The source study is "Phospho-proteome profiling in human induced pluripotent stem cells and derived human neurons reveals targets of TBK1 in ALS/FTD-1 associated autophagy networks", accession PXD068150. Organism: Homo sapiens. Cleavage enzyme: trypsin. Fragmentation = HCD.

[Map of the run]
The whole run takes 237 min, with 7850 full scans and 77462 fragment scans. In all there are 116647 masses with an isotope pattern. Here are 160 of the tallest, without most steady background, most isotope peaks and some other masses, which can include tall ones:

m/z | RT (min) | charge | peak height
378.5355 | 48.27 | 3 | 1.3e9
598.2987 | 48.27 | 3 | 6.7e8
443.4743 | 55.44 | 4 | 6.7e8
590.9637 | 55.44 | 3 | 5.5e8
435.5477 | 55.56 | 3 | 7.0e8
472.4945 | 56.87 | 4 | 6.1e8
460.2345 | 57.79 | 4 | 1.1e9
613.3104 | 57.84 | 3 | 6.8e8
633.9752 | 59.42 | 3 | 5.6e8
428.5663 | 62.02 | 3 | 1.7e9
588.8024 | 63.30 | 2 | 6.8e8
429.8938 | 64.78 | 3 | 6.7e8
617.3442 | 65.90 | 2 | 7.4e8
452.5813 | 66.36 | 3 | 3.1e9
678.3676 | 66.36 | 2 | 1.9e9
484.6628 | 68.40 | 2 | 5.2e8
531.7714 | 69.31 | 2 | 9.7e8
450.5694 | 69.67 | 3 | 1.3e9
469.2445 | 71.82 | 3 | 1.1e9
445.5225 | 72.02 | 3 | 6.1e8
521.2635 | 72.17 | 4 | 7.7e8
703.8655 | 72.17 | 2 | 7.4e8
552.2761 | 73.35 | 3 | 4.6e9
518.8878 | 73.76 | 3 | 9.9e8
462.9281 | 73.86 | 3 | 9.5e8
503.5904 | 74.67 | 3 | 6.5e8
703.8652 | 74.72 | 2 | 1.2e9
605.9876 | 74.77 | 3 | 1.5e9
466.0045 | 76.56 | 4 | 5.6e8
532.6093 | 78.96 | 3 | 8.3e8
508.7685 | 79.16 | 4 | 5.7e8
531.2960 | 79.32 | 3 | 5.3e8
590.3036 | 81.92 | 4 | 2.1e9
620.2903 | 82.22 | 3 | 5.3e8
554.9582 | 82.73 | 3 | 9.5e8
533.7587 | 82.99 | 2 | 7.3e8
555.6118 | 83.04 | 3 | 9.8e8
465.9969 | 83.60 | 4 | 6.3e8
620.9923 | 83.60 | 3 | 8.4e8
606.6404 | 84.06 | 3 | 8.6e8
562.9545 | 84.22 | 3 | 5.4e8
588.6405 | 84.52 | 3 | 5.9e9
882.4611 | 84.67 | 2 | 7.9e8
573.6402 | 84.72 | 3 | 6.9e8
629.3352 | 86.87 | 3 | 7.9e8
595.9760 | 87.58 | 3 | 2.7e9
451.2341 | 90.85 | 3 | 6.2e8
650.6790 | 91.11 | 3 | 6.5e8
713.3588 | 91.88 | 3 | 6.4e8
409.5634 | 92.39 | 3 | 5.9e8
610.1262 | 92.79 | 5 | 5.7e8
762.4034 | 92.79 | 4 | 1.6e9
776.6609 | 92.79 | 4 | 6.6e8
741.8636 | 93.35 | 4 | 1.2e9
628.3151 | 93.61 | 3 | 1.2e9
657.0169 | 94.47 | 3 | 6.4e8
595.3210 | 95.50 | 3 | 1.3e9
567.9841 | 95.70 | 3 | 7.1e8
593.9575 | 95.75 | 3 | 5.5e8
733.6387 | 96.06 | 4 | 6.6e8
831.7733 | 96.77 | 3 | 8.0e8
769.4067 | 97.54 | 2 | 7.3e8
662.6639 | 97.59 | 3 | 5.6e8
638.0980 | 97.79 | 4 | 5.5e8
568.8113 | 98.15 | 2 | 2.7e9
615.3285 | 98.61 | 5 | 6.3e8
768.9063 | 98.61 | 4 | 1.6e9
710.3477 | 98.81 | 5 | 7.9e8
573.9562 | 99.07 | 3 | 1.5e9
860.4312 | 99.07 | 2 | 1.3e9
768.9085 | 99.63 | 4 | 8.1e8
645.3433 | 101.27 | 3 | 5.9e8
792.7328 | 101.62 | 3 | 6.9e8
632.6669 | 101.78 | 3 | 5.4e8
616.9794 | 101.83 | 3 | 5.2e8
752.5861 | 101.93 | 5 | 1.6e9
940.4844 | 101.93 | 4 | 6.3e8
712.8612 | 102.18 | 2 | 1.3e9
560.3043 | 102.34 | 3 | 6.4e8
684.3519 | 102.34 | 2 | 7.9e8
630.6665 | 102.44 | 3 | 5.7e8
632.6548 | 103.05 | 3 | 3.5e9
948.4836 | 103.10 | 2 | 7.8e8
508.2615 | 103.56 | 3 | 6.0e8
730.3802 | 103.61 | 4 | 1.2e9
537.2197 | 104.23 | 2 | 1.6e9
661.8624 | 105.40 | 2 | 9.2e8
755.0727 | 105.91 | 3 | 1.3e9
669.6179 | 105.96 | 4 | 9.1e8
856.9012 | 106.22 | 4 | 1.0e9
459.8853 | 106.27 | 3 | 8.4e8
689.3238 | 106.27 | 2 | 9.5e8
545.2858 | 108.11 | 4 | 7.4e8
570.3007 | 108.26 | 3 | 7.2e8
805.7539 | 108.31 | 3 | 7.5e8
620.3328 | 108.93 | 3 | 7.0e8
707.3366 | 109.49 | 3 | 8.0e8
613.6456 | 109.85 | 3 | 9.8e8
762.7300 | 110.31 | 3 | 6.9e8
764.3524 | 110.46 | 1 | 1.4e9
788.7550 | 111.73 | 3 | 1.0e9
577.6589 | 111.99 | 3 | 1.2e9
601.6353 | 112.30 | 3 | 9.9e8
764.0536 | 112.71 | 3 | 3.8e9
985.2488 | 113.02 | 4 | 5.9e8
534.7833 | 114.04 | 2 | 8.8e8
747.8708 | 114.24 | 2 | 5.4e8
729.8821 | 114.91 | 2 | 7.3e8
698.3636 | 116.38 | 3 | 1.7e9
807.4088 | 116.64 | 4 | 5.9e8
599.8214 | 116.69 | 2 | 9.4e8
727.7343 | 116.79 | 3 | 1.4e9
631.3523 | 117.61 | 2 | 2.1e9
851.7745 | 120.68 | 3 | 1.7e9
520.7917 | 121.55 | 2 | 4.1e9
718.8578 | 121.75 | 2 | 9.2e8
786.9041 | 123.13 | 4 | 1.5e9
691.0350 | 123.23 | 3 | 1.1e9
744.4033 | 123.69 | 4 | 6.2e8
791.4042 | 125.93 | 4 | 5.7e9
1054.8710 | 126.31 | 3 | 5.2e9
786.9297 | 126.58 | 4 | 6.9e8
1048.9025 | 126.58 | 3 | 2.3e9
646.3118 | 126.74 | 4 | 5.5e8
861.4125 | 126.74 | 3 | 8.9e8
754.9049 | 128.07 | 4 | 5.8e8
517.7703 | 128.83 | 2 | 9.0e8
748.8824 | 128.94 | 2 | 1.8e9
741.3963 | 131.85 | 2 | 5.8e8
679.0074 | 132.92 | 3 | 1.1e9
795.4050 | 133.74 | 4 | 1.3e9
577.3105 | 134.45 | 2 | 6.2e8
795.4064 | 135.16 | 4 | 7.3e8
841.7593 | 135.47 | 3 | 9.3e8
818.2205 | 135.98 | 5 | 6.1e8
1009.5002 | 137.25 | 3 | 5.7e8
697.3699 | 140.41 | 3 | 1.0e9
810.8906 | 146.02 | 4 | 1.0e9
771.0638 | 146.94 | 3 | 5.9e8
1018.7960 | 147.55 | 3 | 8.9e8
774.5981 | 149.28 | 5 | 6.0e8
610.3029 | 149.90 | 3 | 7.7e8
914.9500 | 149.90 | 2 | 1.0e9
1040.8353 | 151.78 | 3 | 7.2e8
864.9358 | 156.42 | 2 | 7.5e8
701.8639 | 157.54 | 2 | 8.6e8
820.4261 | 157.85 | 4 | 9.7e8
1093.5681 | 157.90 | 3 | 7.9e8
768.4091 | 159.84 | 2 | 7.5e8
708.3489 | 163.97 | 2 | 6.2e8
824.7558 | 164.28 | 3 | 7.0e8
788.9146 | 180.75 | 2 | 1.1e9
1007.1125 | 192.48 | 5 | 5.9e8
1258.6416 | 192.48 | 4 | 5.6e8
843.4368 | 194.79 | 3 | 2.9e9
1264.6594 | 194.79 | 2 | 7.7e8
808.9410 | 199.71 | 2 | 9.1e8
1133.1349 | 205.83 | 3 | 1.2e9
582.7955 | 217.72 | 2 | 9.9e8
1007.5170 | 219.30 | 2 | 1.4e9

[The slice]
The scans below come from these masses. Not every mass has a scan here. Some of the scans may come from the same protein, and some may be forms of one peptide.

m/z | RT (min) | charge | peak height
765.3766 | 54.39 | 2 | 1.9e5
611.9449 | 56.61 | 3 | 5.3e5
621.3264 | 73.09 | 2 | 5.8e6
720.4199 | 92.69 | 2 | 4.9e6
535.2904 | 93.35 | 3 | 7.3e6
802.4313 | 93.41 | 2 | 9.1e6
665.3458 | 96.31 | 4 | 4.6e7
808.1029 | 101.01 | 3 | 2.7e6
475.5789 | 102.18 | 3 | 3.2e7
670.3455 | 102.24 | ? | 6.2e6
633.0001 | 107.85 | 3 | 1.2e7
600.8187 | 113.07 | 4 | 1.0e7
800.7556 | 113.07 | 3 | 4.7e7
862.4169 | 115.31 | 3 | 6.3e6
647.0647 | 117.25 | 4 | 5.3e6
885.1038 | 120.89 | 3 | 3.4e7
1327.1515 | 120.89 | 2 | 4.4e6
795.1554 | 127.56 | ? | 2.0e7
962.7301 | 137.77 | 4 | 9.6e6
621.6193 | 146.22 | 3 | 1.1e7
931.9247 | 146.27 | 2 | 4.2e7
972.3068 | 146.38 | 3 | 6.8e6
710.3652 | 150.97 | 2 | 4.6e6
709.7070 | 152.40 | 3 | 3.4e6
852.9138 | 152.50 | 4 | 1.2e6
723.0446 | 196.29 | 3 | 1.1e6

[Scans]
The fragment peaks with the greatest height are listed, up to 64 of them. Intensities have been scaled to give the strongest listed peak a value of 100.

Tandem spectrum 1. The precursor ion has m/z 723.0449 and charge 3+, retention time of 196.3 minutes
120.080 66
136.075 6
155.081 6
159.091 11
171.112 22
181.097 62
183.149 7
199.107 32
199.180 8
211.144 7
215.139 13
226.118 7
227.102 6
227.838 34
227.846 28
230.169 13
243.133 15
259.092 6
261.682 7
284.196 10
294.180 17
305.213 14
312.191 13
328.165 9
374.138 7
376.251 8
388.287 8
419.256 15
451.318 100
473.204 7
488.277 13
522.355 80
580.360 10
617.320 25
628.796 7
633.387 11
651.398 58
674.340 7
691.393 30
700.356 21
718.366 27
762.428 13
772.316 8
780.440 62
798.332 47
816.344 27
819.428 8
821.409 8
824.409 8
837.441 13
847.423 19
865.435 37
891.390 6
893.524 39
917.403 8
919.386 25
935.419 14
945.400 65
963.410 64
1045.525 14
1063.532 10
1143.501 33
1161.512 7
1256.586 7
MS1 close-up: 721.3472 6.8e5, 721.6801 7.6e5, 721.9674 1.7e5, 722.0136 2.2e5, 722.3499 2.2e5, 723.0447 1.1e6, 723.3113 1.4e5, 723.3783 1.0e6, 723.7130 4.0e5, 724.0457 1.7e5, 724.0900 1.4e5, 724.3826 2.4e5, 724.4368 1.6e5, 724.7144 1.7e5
Fragment ions: y1 +K[TMTpro] 451.318, y2 +A 522.355, y2++ 261.682, y3 +E 651.398, y4 +E 780.440, y5 +L 893.524, b1 +[TMTpro]-N 419.256, b4 +S[Phospho]ET 816.344, b5 +F 963.410, b7 +PT 1161.512, y3-H2O 633.387, y4-H2O 762.428, b2-H3PO4 488.277, b3-H3PO4 617.320, b4-H3PO4 718.366, b4-H2O 798.332, b5-H3PO4 865.435, b5-H2O 945.400, b7-H3PO4 1063.532, b7-H2O 1143.501, b8-H2O 1256.586, a5 935.419, int PT-CO 171.112, int PT-H2O 181.097, int PT 199.107, int TI 215.139, int LE 243.133, int EE 259.092, int PTI-H2O 294.180, int PTI 312.191, imm(F) 120.080, intact tag 305.213
Peptide call: [TMTpro]-NS[Phospho]ETFPTILEEAK[TMTpro] 0.99
Source protein: Protein diaphanous homolog 1 (DIAPH1, O60610)

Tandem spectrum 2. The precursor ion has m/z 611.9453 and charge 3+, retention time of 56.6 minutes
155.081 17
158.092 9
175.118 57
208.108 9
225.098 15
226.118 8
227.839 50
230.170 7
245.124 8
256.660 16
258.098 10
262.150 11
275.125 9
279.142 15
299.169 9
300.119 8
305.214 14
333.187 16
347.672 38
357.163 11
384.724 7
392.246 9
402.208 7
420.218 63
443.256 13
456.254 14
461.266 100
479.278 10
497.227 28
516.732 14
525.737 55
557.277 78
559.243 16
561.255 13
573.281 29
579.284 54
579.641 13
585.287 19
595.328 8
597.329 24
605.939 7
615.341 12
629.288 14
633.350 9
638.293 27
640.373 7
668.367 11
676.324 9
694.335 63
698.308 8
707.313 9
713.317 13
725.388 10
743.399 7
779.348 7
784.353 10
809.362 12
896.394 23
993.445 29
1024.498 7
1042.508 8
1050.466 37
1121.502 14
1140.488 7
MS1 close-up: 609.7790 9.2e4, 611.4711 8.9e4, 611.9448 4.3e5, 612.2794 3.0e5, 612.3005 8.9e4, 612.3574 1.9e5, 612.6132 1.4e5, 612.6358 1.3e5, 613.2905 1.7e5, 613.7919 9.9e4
Fragment ions: y1 +R 175.118, y2 +S 262.150, y3 +A 333.187, y4 +S 420.218, y5 +H 557.277, y5++ 279.142, y6 +H 694.335, y6++ 347.672, y7 +D 809.362, y8 +S 896.394, y9 +P 993.445, y9++ 497.227, y10 +G 1050.466, y10++ 525.737, y11 +A 1121.502, y11++ 561.255, y13++ +PG 638.293, b1 +[TMTpro]-S 392.246, b2 +S[Phospho] 559.243, b4 +PG 713.317, b5 +A 784.353, b9 1140.488, y1-NH3 158.092, y2-NH3 245.124, y4-H2O 402.208, y6-H2O 676.324, y10-H2O++ 516.732, y13-H2O++ 629.288, b2-H3PO4 461.266, b4-H3PO4 615.341, b6-H3PO4 743.399, b9-H3PO4 1042.508, p-H3PO4+++ 579.284, p-H2O+++ 605.939, int PG 155.081, int HS 225.098, int PGA 226.118, int HH 275.125, int PSD 300.119, intact tag 305.214
Peptide call: [TMTpro]-SS[Phospho]PGAGPSDHHSASR 0.99
Source protein: Lysine-specific demethylase 2A (KDM2A, Q9Y2K7)

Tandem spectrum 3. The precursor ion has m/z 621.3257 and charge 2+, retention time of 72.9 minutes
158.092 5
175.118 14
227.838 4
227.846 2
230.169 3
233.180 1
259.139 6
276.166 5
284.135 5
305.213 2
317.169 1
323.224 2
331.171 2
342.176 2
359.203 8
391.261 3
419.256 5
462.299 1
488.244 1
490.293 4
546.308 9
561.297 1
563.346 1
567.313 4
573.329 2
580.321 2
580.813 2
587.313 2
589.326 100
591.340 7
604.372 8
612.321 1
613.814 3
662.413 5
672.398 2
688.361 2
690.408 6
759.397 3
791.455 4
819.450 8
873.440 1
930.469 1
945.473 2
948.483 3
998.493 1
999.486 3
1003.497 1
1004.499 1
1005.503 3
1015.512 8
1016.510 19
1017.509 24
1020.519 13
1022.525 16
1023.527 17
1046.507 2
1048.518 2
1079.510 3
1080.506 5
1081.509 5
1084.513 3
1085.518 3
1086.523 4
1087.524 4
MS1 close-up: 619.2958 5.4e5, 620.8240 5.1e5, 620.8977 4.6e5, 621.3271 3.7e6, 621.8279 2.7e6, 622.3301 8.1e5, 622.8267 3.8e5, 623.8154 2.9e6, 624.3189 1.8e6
Fragment ions: y1 +R 175.118, y2 +T 276.166, b1 +[TMTpro]-N 419.256, b2 +A 490.293, b3 +T 591.340, b4 +V 690.408, b5 +E 819.450, y1-NH3 158.092, y2-NH3 259.139, y3-CH4SO 359.203, y4-CH4SO 488.244, y5-CH4SO 587.313, y6-CH4SO 688.361, y7-CH4SO 759.397, b3-H2O 573.329, b4-H2O 672.398, b6-H2O 948.483, a1 391.261, a2 462.299, a3 563.346, a4 662.413, a5 791.455, p-CH4SO++ 589.326, p-H2O++ 612.321, intact tag 305.213
Peptide call: [TMTpro]-NATVEM[Oxidation]TR 0.99
Source protein: Mothers against decapentaplegic homolog 2 (SMAD2, Q15796)

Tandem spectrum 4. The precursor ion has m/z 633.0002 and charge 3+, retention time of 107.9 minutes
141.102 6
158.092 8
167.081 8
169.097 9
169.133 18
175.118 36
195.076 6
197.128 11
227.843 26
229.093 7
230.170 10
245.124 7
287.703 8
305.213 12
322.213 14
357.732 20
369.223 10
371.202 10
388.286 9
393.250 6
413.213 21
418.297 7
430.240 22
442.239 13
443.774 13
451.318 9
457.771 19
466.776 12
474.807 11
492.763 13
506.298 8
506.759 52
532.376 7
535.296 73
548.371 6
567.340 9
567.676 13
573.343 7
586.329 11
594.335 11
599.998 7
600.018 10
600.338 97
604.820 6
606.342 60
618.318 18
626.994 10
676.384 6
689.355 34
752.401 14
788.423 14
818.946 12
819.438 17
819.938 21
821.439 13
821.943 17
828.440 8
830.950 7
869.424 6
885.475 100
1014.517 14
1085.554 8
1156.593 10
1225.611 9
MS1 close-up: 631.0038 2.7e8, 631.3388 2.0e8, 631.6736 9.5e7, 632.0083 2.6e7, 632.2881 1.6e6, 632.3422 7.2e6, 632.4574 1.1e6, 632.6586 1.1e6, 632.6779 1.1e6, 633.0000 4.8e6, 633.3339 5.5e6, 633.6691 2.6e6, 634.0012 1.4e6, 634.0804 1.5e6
Fragment ions: y1 +R 175.118, y4 +PAS 430.240, y6 +ST 618.318, y7 +A 689.355, y8 +V 788.423, y9 +P 885.475, y10 +E 1014.517, y11 +A 1085.554, y12 +A 1156.593, b1 +[TMTpro]-L 418.297, b2++ +R 287.703, b3++ +S[Phospho] 371.202, b5++ +AA 442.239, b6++ +E 506.759, b8++ +PV 604.820, y1-NH3 158.092, y2-NH3 245.124, y4-NH3 413.213, y13-H3PO4 1225.611, b3-H3PO4++ 322.213, b4-H3PO4++ 357.732, b5-H3PO4++ 393.250, b6-H3PO4++ 457.771, b7-H3PO4++ 506.298, p-H3PO4+++ 600.338, p-H2O+++ 626.994, int PA-CO 141.102, int PA 169.097, int PV-CO 169.133, int PV 197.128, intact tag 305.213
Peptide call: [TMTpro]-LRS[Phospho]AAEPVASTPASR 0.99
Source protein: Casein kinase I isoform epsilon (CSNK1E, P49674)

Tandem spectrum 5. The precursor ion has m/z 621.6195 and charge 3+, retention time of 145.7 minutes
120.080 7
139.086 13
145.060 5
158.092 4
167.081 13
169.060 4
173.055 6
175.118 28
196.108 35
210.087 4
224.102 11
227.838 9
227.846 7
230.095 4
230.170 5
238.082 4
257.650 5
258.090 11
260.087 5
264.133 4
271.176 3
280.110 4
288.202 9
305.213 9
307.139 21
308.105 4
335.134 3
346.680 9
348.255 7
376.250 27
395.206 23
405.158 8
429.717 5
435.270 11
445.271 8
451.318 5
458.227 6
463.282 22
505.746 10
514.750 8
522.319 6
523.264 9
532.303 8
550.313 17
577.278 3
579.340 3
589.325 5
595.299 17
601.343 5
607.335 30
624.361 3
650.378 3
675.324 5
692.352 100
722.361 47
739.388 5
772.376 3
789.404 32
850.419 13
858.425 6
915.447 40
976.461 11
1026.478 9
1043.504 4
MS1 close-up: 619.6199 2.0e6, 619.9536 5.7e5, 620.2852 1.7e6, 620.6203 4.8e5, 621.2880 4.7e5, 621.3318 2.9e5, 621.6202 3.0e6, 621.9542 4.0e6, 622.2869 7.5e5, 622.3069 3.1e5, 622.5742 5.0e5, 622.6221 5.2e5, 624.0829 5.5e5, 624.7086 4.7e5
Fragment ions: y1 +R 175.118, y2 +L 288.202, y3 +F 435.270, y4 +C[Carbamidomethyl] 595.299, y5 +P 692.352, y5++ 346.680, y6 +P 789.404, y6++ 395.206, b1 +[TMTpro]-A 376.250, b2 +S 463.282, b3 +S 550.313, b4 +G 607.335, b5 +D 722.361, b6 +Q 850.419, y1-NH3 158.092, y2-NH3 271.176, y5-NH3 675.324, y6-NH3 772.376, y7-H3PO4 858.425, y7-H3PO4++ 429.717, y8-H3PO4 915.447, y8-H3PO4++ 458.227, y9-H3PO4 1043.504, b2-H2O 445.271, b3-H2O 532.303, b4-H2O 589.325, b8-H3PO4 976.461, a1 348.255, a3 522.319, a4 579.340, int SG 145.060, int GD 173.055, int PC[Carbamidomethyl]-CO 230.095, int PC[Carbamidomethyl] 258.090, int SGD 260.087, int C[Carbamidomethyl]F-CO 280.110, int C[Carbamidomethyl]F 308.105, int PC[Carbamidomethyl]F 405.158, imm(F) 120.080, intact tag 305.213
Peptide call: [TMTpro]-ASSGDQGS[Phospho]PPC[Carbamidomethyl]FLR 0.99
Source protein: Obscurin-like protein 1 (OBSL1, O75147)

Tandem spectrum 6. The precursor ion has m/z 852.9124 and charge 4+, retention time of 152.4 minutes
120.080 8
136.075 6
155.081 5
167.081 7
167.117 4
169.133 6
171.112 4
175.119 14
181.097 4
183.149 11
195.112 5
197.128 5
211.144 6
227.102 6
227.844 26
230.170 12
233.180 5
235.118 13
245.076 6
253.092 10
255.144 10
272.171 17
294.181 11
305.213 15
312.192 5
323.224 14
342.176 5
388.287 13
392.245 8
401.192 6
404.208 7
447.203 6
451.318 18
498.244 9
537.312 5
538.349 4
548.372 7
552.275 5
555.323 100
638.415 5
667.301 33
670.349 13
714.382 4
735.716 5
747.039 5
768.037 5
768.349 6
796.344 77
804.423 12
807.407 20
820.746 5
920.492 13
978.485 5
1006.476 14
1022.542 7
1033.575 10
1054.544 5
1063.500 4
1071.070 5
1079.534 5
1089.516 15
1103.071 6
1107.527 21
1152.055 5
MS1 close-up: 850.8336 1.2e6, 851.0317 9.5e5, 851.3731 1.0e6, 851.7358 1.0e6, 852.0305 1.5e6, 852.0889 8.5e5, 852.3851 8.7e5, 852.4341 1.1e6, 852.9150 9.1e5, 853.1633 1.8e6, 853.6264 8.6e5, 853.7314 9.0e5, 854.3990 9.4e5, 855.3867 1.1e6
Fragment ions: y1 +R 175.119, y2 +P 272.171, y5 +PVS 555.323, y6 +D 670.349, y7 +H 807.407, y7++ 404.208, y8 +I 920.492, y9 +L 1033.575, y20+++ 768.037, b1 +[TMTpro]-S 392.245, b2 +C[Carbamidomethyl] 552.275, b3 +D 667.301, b4 +E 796.344, b6 +PL 1006.476, b7 +T 1107.527, y2-NH3 255.144, y3-NH3 342.176, y5-H2O 537.312, b7-H2O 1089.516, a4 768.349, a6 978.485, a7 1079.534, int PP-CO 167.117, int PV-CO 169.133, int PL-CO 183.149, int PP 195.112, int PV 197.128, int PL 211.144, int EP 227.102, int PH 235.118, int DE 245.076, int HD 253.092, int PLT-H2O 294.181, int PLT 312.192, intact tag 305.213
Peptide call: [TMTpro]-SC[Carbamidomethyl]DEPLTPPPHS[Phospho]PTSM[Oxidation]LQLIHDPVSPR 0.75 or [TMTpro]-SC[Carbamidomethyl]DEPLTPPPHSPTS[Phospho]M[Oxidation]LQLIHDPVSPR 0.15 or [TMTpro]-SC[Carbamidomethyl]DEPLTPPPHSPT[Phospho]SM[Oxidation]LQLIHDPVSPR 0.05
Source protein: Lysine-specific demethylase 2A (KDM2A, Q9Y2K7)

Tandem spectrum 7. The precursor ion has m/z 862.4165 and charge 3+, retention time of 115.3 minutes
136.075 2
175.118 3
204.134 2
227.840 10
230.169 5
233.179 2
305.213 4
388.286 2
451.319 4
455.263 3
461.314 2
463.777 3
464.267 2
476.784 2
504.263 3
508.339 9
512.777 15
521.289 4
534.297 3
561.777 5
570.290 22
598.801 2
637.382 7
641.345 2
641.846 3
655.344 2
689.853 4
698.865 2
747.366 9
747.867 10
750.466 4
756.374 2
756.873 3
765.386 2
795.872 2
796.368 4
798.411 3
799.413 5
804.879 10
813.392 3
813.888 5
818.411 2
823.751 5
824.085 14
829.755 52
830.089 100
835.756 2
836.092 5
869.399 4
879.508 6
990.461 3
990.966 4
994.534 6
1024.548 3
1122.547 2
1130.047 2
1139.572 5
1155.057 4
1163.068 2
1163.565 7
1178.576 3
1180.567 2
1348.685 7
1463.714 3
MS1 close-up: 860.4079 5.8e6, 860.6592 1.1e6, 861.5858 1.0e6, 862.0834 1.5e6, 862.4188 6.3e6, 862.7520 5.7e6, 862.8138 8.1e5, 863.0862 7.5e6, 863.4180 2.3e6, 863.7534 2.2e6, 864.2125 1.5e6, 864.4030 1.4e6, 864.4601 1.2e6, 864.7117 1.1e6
Fragment ions: y1 +K[TMTpro] 451.319, y2 +G 508.339, y3 +E 637.382, y4 +I 750.466, y5 +E 879.508, y6 +D 994.534, b1 +[TMTpro]-R 461.314, b4++ +RYE 455.263, b5 +D 1024.548, b5++ 512.777, b6 +D 1139.572, b6++ 570.290, b7++ +G 598.801, b8++ +I 655.344, y10-H3PO4 1348.685, y11-H3PO4 1463.714, b5-NH3++ 504.263, b6-NH3 1122.547, b6-NH3++ 561.777, b7-H2O 1178.576, b9-H3PO4++ 689.853, b10-H3PO4++ 747.366, b11-H3PO4++ 804.879, b12-H3PO4++ 869.399, b14-H3PO4++ 990.461, p-H3PO4+++ 829.755, imm(Y) 136.075, intact tag 305.213, b10-H3PO4++ M+1 747.867, p-H3PO4+++ M+1 830.089, b14-H3PO4++ M+1 990.966
Peptide call: [TMTpro]-RRYEDDGIS[Phospho]DDEIEGK[TMTpro] 0.99
Source protein: Lysine-specific demethylase 2A (KDM2A, Q9Y2K7)

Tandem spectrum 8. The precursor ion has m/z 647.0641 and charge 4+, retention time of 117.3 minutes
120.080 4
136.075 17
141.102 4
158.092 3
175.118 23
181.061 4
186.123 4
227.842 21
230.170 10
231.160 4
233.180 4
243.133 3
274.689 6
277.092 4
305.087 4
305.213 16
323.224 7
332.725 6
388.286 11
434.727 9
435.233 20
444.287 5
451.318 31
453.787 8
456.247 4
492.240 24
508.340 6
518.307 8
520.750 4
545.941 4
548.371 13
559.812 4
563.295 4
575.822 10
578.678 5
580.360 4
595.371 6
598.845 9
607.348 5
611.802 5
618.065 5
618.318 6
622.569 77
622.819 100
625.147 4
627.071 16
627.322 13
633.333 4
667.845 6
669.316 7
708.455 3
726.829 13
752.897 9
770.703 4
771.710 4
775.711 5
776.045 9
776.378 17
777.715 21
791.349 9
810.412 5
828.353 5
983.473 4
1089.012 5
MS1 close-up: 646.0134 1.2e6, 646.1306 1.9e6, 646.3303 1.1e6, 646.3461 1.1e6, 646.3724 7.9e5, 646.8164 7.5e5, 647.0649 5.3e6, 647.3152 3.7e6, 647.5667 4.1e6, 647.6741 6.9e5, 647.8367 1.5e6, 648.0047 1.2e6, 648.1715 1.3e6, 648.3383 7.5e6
Fragment ions: y1 +R 175.118, y3++ +GK[TMTpro] 332.725, y5++ +IE 453.787, y6++ +E 518.307, y7++ +D 575.822, y8++ +D 633.333, b1++ +[TMTpro]-R 231.160, b4++ +YED 434.727, b5 +D 983.473, b5++ 492.240, b6++ +G 520.750, y1-NH3 158.092, y9-H3PO4++ 667.845, y11-H3PO4++ 752.897, y12-H3PO4++ 810.412, b2-NH3 607.348, b8-H3PO4++ 611.802, b9-H3PO4++ 669.316, b10-H3PO4++ 726.829, b11-H3PO4++ 791.349, p-H3PO4++++ 622.569, imm(Y) 136.075, intact tag 305.213, p-H3PO4++++ M+1 622.819
Peptide call: [TMTpro]-RYEDDGIS[Phospho]DDEIEGK[TMTpro]R 0.99
Source protein: Lysine-specific demethylase 2A (KDM2A, Q9Y2K7)

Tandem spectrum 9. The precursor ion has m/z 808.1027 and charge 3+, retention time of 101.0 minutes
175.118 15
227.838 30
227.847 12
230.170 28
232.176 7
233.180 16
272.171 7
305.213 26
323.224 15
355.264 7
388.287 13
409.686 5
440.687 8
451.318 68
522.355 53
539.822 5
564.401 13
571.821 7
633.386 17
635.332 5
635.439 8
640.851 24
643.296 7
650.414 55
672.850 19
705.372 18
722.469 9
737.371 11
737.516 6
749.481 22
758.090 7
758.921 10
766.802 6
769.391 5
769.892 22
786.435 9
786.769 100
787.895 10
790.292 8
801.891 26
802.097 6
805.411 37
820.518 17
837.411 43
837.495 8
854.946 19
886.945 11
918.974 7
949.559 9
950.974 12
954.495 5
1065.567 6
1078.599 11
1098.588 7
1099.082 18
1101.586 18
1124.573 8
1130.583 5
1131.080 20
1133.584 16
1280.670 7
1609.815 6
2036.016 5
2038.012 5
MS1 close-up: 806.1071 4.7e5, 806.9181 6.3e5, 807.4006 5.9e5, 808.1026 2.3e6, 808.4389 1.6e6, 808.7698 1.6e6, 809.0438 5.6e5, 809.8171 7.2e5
Fragment ions: y1 +K[TMTpro] 451.318, y2 +A 522.355, y3 +Q 650.414, y4 +V 749.481, y5 +A 820.518, y6 +E 949.559, y7 +E 1078.599, y9 +SD 1280.670, b1 +[TMTpro]-K[TMTpro] 737.516, b4++ +M[Oxidation]EE 571.821, b6++ +SD 672.850, b7++ +E 737.371, b8++ +E 801.891, b9++ +A 837.411, b10++ +V 886.945, b11++ +Q 950.974, y3-NH3 633.386, b9-CH4SO 1609.815, p-CH4SO+++ 786.769, p-H2O+++ 802.097, intact tag 305.213
Peptide call: [TMTpro]-K[TMTpro]M[Oxidation]EESDEEAVQAK[TMTpro] 0.99
Source protein: Lysine-specific demethylase 2A (KDM2A, Q9Y2K7)

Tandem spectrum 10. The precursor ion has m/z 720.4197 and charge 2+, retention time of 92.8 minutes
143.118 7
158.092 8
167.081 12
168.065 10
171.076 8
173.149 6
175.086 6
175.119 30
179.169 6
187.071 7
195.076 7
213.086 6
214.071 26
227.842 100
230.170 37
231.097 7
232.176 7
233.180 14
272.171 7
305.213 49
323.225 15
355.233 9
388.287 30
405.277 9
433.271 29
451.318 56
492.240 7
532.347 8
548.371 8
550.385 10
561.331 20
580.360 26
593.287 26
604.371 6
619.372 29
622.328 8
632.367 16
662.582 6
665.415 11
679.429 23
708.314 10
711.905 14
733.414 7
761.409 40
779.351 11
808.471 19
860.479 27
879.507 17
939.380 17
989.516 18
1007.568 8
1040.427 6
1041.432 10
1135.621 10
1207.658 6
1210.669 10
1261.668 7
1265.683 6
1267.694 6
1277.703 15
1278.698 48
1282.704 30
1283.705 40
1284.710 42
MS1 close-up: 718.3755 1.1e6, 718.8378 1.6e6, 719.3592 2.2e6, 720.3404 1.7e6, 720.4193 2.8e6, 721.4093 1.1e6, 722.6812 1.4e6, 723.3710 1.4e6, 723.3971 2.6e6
Fragment ions: y1 +K[TMTpro] 451.318, y2 +E 580.360, y3 +V 679.429, y4 +E 808.471, y5 +A 879.507, y6 +Q 1007.568, b1 +[TMTpro]-Q 433.271, b2 +Q 561.331, b3 +A 632.367, b4 +E 761.409, b5 +V 860.479, b6 +E 989.516, a1 405.277, a3 604.371, a4 733.414, p-NH3++ 711.905, intact tag 305.213
Peptide call: [TMTpro]-QQAEVEK[TMTpro] 0.99
Source protein: ATP-dependent clpX-like chaperone, mitochondrial (CLPX, O76031)

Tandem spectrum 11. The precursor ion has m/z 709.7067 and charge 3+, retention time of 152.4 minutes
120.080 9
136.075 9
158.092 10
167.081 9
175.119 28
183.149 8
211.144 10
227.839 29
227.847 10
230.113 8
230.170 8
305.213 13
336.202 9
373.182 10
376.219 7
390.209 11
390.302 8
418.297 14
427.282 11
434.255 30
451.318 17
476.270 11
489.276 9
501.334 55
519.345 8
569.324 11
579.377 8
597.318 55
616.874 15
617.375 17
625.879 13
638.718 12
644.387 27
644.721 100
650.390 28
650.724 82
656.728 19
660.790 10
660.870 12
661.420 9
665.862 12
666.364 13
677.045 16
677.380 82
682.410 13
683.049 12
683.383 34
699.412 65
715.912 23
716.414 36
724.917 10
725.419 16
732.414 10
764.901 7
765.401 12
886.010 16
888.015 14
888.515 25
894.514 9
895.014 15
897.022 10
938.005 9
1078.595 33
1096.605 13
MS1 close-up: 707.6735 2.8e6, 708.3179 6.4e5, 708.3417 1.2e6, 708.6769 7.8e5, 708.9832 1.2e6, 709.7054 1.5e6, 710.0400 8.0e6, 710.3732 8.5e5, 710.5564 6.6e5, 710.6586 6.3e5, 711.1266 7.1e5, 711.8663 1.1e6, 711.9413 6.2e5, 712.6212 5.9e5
Fragment ions: y1 +R 175.119, y4 +SGA 390.209, y5 +V 489.276, y7 +PI 699.412, y15++ 764.901, b1 +[TMTpro]-L 418.297, b5++ 476.270, y1-NH3 158.092, y4-NH3 373.182, y12-H3PO4 1078.595, y15-H3PO4++ 715.912, b2-H3PO4 501.334, b5-H3PO4++ 427.282, b10-H3PO4++ 665.862, a1 390.302, p-H3PO4+++ 677.045, intact tag 305.213, b10-H3PO4++ M+1 666.364, y15-H3PO4++ M+1 716.414, y15++ M+1 765.401
Peptide call: [TMTpro]-LT[Phospho]PVRPAAAS[Phospho]PIVSGAR 0.90
Source protein: Lysine-specific demethylase 2A (KDM2A, Q9Y2K7)

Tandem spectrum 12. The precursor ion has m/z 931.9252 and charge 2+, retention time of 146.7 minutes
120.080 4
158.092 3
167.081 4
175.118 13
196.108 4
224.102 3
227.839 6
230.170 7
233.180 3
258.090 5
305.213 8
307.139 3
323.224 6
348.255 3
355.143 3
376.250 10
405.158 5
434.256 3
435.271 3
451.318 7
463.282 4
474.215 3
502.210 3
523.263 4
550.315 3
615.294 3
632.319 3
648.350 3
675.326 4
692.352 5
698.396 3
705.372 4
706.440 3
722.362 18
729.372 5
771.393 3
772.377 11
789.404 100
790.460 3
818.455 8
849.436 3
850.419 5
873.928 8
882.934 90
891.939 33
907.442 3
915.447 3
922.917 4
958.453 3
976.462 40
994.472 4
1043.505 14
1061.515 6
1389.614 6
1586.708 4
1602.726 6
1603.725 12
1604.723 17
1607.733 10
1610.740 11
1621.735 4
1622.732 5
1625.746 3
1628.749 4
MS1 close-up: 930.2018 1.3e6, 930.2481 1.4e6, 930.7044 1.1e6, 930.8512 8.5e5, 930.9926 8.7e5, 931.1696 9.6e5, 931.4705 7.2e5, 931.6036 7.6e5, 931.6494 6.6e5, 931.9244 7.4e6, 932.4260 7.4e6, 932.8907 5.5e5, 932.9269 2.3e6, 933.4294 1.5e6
The same neutral mass as scan 5, in a different charge state. The peaks in common include that scan's b2, b3, b5, b6, y1, y3, y5 and y6.
Fragment ions: y1 +R 175.118, y3 +FL 435.271, y5 +PC[Carbamidomethyl] 692.352, y6 +P 789.404, b1 +[TMTpro]-A 376.250, b2 +S 463.282, b3 +S 550.315, b5 +GD 722.362, b6 +Q 850.419, b7 +G 907.442, y1-NH3 158.092, y5-NH3 675.326, y6-NH3 772.377, y8-H3PO4 915.447, y9-H3PO4 1043.505, y13-H3PO4 1389.614, b8-H3PO4 976.462, a1 348.255, p-H3PO4++ 882.934, p-H2O++ 922.917, int PC[Carbamidomethyl] 258.090, int PPC[Carbamidomethyl] 355.143, int PC[Carbamidomethyl]F 405.158, int PPC[Carbamidomethyl]F 502.210, int PPC[Carbamidomethyl]FL 615.294, imm(F) 120.080, intact tag 305.213
Peptide call: [TMTpro]-ASSGDQGS[Phospho]PPC[Carbamidomethyl]FLR 0.99
Source protein: Obscurin-like protein 1 (OBSL1, O75147)

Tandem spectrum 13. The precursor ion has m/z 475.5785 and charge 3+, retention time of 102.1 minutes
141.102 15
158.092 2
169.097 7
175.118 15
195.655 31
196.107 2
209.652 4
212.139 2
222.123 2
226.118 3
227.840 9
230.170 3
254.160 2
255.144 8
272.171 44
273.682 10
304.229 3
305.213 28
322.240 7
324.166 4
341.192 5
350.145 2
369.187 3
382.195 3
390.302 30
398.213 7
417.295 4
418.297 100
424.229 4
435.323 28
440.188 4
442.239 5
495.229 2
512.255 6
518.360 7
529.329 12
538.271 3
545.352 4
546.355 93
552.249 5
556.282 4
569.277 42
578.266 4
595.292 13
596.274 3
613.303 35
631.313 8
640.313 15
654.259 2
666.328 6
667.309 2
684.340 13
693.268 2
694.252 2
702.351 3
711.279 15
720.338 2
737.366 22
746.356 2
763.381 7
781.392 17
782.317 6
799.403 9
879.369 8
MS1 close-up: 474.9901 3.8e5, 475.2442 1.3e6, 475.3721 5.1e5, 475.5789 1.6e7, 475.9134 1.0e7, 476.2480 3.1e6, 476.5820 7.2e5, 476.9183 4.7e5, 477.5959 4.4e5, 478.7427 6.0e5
Fragment ions: y1 +R 175.118, y2 +P 272.171, y5 +NTS[Phospho] 654.259, y6 +G 711.279, y7 +A 782.317, y8 +P 879.369, y8++ 440.188, b1 +[TMTpro]-I 418.297, b2 +Q 546.355, y1-NH3 158.092, y2-H2O 254.160, y2-NH3 255.144, y3-H3PO4 341.192, y4-H3PO4 442.239, y5-H3PO4 556.282, y6-H3PO4 613.303, y6-H2O 693.268, y6-NH3 694.252, y7-H3PO4 684.340, y8-H3PO4 781.392, b2-NH3 529.329, a1 390.302, a2 518.360, int PA-CO 141.102, int PA 169.097, int QP 226.118, intact tag 305.213
Peptide call: [TMTpro]-IQPAGNTS[Phospho]PR 0.98
Source protein: Casein kinase I isoform epsilon (CSNK1E, P49674)

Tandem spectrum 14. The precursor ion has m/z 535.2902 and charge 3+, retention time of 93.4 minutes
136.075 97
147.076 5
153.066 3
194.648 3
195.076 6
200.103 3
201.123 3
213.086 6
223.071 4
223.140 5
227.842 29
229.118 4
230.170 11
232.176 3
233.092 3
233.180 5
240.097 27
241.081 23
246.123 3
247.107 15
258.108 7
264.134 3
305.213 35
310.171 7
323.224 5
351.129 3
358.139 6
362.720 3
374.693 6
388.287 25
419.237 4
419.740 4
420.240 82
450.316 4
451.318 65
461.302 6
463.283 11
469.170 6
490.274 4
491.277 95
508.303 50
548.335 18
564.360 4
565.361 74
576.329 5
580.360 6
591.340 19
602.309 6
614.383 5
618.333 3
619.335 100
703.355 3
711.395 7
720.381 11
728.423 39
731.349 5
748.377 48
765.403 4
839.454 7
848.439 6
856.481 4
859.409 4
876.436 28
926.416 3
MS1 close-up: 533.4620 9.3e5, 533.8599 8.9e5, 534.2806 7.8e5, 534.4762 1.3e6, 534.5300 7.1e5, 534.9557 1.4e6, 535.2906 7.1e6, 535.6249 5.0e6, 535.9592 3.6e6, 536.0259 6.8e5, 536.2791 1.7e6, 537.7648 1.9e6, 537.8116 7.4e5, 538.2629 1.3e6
Fragment ions: y1 +K[TMTpro] 451.318, y2 +N 565.361, y3 +Y 728.423, y4 +Q 856.481, b1 +[TMTpro]-D 420.240, b2 +A 491.277, b3 +Q 619.335, b4 +E 748.377, b5 +Q 876.436, y2-NH3 548.335, y3-NH3 711.395, y4-NH3 839.454, b3-NH3 602.309, b4-NH3 731.349, b5-NH3 859.409, a2 463.283, a3 591.340, a4 720.381, a5 848.439, int AQ 200.103, int QE-H2O 240.097, int QE 258.108, imm(Y) 136.075, intact tag 305.213
Peptide call: [TMTpro]-DAQEQYNK[TMTpro] 0.99
Source protein: Protein diaphanous homolog 1 (DIAPH1, O60610)

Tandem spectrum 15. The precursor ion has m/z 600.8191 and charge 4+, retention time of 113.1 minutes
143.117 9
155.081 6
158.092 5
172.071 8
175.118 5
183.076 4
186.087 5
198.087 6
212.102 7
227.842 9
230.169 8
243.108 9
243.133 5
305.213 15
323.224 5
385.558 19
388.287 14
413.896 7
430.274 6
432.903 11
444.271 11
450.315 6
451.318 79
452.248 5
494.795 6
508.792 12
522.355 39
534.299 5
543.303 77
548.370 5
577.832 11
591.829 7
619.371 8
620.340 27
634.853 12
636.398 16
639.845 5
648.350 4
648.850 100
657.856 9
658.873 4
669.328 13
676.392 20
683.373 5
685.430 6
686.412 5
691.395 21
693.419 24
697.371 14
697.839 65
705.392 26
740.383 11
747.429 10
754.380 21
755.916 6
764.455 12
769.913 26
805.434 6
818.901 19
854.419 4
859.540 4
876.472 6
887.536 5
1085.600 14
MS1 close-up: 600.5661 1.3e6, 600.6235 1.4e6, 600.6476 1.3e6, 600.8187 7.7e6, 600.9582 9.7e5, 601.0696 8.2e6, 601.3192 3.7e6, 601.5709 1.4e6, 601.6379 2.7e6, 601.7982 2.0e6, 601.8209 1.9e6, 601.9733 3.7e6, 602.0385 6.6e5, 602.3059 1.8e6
Fragment ions: y1 +K[TMTpro] 451.318, y2 +A 522.355, y3 +N 636.398, y4 +G 693.419, y5 +A 764.455, b6 887.536, b6++ 444.271, b7++ +E 508.792, b10++ +S[Phospho]PG 669.328, b11++ +G 697.839, b12++ +L 754.380, b13++ +E 818.901, b14++ +A 854.419, y3-NH3 619.371, y4-NH3 676.392, y5-NH3 747.429, y6-NH3 876.472, b4-NH3 685.430, b8-H3PO4 1085.600, b8-H3PO4++ 543.303, b9-H3PO4++ 591.829, b10-H3PO4++ 620.340, b11-H3PO4++ 648.850, b12-H3PO4++ 705.392, b13-H3PO4++ 769.913, b14-H3PO4++ 805.434, a6 859.540, int PG 155.081, int GQ-CO 158.092, int GN 172.071, int GQ 186.087, int PGG 212.102, int AGN 243.108, int LE 243.133, intact tag 305.213
Peptide call: [TMTpro]-RAAVGQES[Phospho]PGGLEAGNAK[TMTpro] 0.99
Source protein: Sister chromatid cohesion protein PDS5 homolog A (PDS5A, Q29RF7)

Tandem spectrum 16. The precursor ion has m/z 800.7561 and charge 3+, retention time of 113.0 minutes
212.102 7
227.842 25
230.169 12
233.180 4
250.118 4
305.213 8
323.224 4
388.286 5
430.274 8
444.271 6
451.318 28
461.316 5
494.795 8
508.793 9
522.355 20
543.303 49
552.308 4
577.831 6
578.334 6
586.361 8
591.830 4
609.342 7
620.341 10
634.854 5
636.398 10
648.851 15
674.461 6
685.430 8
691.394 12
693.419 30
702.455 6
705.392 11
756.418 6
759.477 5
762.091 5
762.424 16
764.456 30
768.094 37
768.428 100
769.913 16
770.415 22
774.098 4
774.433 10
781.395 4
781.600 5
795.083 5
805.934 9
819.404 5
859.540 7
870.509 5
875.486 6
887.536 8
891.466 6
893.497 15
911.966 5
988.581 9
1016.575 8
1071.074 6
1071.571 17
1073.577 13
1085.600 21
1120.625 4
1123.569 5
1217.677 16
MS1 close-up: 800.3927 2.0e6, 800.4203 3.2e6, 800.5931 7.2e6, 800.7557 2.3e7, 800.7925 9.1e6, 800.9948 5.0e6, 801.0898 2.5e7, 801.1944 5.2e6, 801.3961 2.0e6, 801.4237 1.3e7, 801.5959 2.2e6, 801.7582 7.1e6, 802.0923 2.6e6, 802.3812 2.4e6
The same neutral mass as scan 15, at another charge and at about the same time. Recurring here: scan 15's b6, b6++, b7++, y1, y2, y3, y4 and y5.
Fragment ions: y1 +K[TMTpro] 451.318, y2 +A 522.355, y3 +N 636.398, y4 +G 693.419, y5 +A 764.456, y6 +E 893.497, y9 +GGL 1120.625, y10 +P 1217.677, y10++ 609.342, b1 +[TMTpro]-R 461.316, b4 +AAV 702.455, b5 +G 759.477, b6 +Q 887.536, b6++ 444.271, b7 +E 1016.575, b7++ 508.793, y6-H2O 875.486, y9-NH3++ 552.308, b3-NH3 586.361, b4-NH3 685.430, b6-NH3 870.509, b8-H3PO4 1085.600, b8-H3PO4++ 543.303, b9-H3PO4++ 591.830, b10-H3PO4++ 620.341, b11-H3PO4++ 648.851, b12-H3PO4++ 705.392, b13-H3PO4++ 769.913, a4 674.461, a6 859.540, a7 988.581, p-H3PO4+++ 768.094, p-NH3+++ 795.083, int PGG 212.102, intact tag 305.213, b13-H3PO4++ M+1 770.415
Peptide call: [TMTpro]-RAAVGQES[Phospho]PGGLEAGNAK[TMTpro] 0.99
Source protein: Sister chromatid cohesion protein PDS5 homolog A (PDS5A, Q29RF7)

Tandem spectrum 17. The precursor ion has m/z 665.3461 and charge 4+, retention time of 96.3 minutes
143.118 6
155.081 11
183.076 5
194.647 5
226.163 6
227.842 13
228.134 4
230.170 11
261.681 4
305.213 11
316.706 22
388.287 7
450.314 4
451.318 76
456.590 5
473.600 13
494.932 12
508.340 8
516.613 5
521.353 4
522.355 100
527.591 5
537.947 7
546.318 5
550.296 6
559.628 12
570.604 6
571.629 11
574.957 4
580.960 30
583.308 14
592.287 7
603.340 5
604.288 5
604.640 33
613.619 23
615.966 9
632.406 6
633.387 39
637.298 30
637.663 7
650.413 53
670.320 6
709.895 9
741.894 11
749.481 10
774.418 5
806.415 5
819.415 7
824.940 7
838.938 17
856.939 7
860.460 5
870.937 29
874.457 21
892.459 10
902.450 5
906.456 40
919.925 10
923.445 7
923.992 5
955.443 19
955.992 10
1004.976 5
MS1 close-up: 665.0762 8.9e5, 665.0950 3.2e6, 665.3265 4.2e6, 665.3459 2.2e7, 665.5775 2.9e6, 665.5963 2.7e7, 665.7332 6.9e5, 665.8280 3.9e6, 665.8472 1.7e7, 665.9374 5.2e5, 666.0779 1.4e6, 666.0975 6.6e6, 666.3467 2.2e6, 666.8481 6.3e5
Relative to scan 9, this peptide measures about 236.07 Da heavier. Shared peaks include that scan's y1, y2, y3 and y4. Moved by the same mass, divided by the ion's charge: scan 9's b8++ to 919.925 (b9++ here), b9++ to 955.443 (b10++ here), b10++ to 1004.976 (b11++ here).
Fragment ions: y1 +K[TMTpro] 451.318, y1++ 226.163, y2 +A 522.355, y2++ 261.681, y3 +Q 650.413, y4 +V 749.481, b7+++ 527.591, b8+++ +E 570.604, b9++ +E 919.925, b9+++ 613.619, b10++ +A 955.443, b10+++ 637.298, b11++ +V 1004.976, b11+++ 670.320, y3-H2O 632.406, y3-NH3 633.387, b7-H3PO4++ 741.894, b8-H3PO4++ 806.415, b9-H3PO4++ 870.937, b10-H3PO4++ 906.456, b11-H3PO4++ 955.992, int VQ 228.134, intact tag 305.213
Peptide call: [TMTpro]-RK[TMTpro]M[Oxidation]EES[Phospho]DEEAVQAK[TMTpro] 0.99
Source protein: Lysine-specific demethylase 2A (KDM2A, Q9Y2K7)

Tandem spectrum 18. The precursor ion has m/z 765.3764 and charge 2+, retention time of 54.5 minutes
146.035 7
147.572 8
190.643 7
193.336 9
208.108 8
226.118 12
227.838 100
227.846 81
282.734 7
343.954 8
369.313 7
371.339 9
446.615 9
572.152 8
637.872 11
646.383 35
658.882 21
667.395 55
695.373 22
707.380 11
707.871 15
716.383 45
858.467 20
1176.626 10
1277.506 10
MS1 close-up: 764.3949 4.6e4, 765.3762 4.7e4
Fragment ions: none
Peptide call: unidentified

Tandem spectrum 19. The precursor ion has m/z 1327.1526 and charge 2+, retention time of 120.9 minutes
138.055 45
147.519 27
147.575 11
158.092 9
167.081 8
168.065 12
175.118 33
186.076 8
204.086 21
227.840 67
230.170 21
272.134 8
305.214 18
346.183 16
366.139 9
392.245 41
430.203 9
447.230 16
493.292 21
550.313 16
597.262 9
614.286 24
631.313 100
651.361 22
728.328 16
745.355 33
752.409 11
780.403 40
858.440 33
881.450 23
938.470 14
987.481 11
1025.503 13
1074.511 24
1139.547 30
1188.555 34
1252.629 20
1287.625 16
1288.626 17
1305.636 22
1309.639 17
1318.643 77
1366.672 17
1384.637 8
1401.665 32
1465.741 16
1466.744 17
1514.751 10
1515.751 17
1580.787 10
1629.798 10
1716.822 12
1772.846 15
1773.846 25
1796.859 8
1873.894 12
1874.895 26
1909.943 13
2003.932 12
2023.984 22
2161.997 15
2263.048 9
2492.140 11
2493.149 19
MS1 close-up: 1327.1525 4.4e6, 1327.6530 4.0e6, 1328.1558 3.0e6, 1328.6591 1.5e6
Fragment ions: y1 +R 175.118, y3 +GN 346.183, y4 +T 447.230, y6 +PS 631.313, y7 +N 745.355, y8 +L 858.440, y9 +E 987.481, y10 +S 1074.511, y11 +N 1188.555, y12 +V 1287.625, y13 +N 1401.665, y14 +I 1514.751, y17 +GSN 1772.846, y18 +T 1873.894, b1 +[TMTpro]-S 392.245, b2 +T 493.292, b3 +G 550.313, b4 +T 651.361, b5 +E 780.403, b6 +T 881.450, b7 +G 938.470, b8 +S 1025.503, b9 +N 1139.547, b10 +I 1252.629, b11 +N 1366.672, b12 +V 1465.741, y1-NH3 158.092, y2-NH3 272.134, y4-NH3 430.203, y6-NH3 614.286, y7-NH3 728.328, y13-NH3 1384.637, a5 752.409, p-NH3++ 1318.643, intact tag 305.214, y12 M+1 1288.626, b12 M+1 1466.744, y14 M+1 1515.751, y17 M+1 1773.846, y18 M+1 1874.895
Peptide call: [TMTpro]-STGTETGSNINVNSELNPSTGNR 0.99
Source protein: Sister chromatid cohesion protein PDS5 homolog A (PDS5A, Q29RF7)

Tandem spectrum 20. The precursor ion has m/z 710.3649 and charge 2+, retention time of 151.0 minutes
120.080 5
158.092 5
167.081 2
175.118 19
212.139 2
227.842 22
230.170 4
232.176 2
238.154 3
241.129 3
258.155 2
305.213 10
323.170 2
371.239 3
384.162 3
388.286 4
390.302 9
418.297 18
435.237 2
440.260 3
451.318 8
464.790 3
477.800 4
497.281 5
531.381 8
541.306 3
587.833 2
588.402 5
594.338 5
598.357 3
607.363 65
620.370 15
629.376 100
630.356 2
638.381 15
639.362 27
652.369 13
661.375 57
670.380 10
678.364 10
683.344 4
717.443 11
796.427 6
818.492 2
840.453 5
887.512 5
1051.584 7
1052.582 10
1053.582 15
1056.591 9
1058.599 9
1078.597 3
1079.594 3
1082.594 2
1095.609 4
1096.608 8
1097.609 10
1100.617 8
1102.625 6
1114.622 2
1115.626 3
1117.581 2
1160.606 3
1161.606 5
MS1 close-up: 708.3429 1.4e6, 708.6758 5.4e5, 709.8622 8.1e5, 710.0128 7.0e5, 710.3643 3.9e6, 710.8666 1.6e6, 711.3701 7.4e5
Fragment ions: y1 +R 175.118, y3 +LM[Oxidation] 435.237, b1 +[TMTpro]-I 418.297, b2 +L 531.381, b3 +G 588.402, b4 +E 717.443, b5 +T 818.492, y1-NH3 158.092, y2-CH4SO 258.155, y3-CH4SO 371.239, b6-H3PO4 887.512, a1 390.302, p-H3PO4++ 661.375, p-CH4SO++ 678.364, intact tag 305.213
Peptide call: [TMTpro]-ILGETS[Phospho]LM[Oxidation]R 0.95
Source protein: Serine/threonine-protein kinase Chk2 (CHEK2, O96017)

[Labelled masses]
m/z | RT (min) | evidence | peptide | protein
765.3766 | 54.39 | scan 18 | not assigned | -
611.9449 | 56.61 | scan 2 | [TMTpro]-SS[Phospho]PGAGPSDHHSASR | KDM2A
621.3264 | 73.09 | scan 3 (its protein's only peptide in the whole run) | [TMTpro]-NATVEM[Oxidation]TR | SMAD2 (rests on one peptide)
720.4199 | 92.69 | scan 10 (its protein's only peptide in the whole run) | [TMTpro]-QQAEVEK[TMTpro] | CLPX (rests on one peptide)
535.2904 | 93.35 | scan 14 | [TMTpro]-DAQEQYNK[TMTpro] | DIAPH1
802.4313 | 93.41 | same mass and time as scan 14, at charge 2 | [TMTpro]-DAQEQYNK[TMTpro] | DIAPH1
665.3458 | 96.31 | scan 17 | [TMTpro]-RK[TMTpro]M[Oxidation]EES[Phospho]DEEAVQAK[TMTpro] | KDM2A
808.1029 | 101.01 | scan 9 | [TMTpro]-K[TMTpro]M[Oxidation]EESDEEAVQAK[TMTpro] | KDM2A
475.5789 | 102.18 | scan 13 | [TMTpro]-IQPAGNTS[Phospho]PR | CSNK1E
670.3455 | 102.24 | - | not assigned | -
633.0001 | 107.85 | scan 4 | [TMTpro]-LRS[Phospho]AAEPVASTPASR | CSNK1E
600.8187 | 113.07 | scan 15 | [TMTpro]-RAAVGQES[Phospho]PGGLEAGNAK[TMTpro] | PDS5A
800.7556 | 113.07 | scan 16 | [TMTpro]-RAAVGQES[Phospho]PGGLEAGNAK[TMTpro] | PDS5A
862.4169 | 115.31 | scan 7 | [TMTpro]-RRYEDDGIS[Phospho]DDEIEGK[TMTpro] | KDM2A
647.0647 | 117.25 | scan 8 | [TMTpro]-RYEDDGIS[Phospho]DDEIEGK[TMTpro]R | KDM2A
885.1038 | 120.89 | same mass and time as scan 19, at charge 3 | [TMTpro]-STGTETGSNINVNSELNPSTGNR | PDS5A
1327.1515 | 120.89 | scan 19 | [TMTpro]-STGTETGSNINVNSELNPSTGNR | PDS5A
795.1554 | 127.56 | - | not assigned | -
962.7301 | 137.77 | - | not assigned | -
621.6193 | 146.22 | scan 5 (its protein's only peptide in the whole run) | [TMTpro]-ASSGDQGS[Phospho]PPC[Carbamidomethyl]FLR | OBSL1 (rests on one peptide)
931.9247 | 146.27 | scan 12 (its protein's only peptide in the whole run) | [TMTpro]-ASSGDQGS[Phospho]PPC[Carbamidomethyl]FLR | OBSL1 (rests on one peptide)
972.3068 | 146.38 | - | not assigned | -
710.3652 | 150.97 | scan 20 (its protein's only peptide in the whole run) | [TMTpro]-ILGETS[Phospho]LM[Oxidation]R | CHEK2 (rests on one peptide)
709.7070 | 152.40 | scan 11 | [TMTpro]-LT[Phospho]PVRPAAAS[Phospho]PIVSGAR | KDM2A
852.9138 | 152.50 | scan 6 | [TMTpro]-SC[Carbamidomethyl]DEPLTPPPHS[Phospho]PTSM[Oxidation]LQLIHDPVSPR (site uncertain) | KDM2A
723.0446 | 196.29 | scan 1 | [TMTpro]-NS[Phospho]ETFPTILEEAK[TMTpro] | DIAPH1

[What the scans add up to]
- Scans 1 and 14: 2 peptides of Protein diaphanous homolog 1 (DIAPH1, O60610). These scans cover residues 1096-1103 and 1253-1265 of its 1272 residues.
- Scans 2, 6, 7, 8, 9, 11 and 17: 7 peptides of Lysine-specific demethylase 2A (KDM2A, Q9Y2K7). These scans cover residues 20-36, 549-565, 687-700, 707-733 and 739-753 of its 1162 residues.
- Scans 4 and 13: 2 peptides of Casein kinase I isoform epsilon (CSNK1E, P49674). These scans cover residues 341-365 of its 416 residues.
- Scans 15, 16 and 19: 2 peptides of Sister chromatid cohesion protein PDS5 homolog A (PDS5A, Q29RF7). These scans cover residues 1159-1181 and 1298-1315 of its 1337 residues.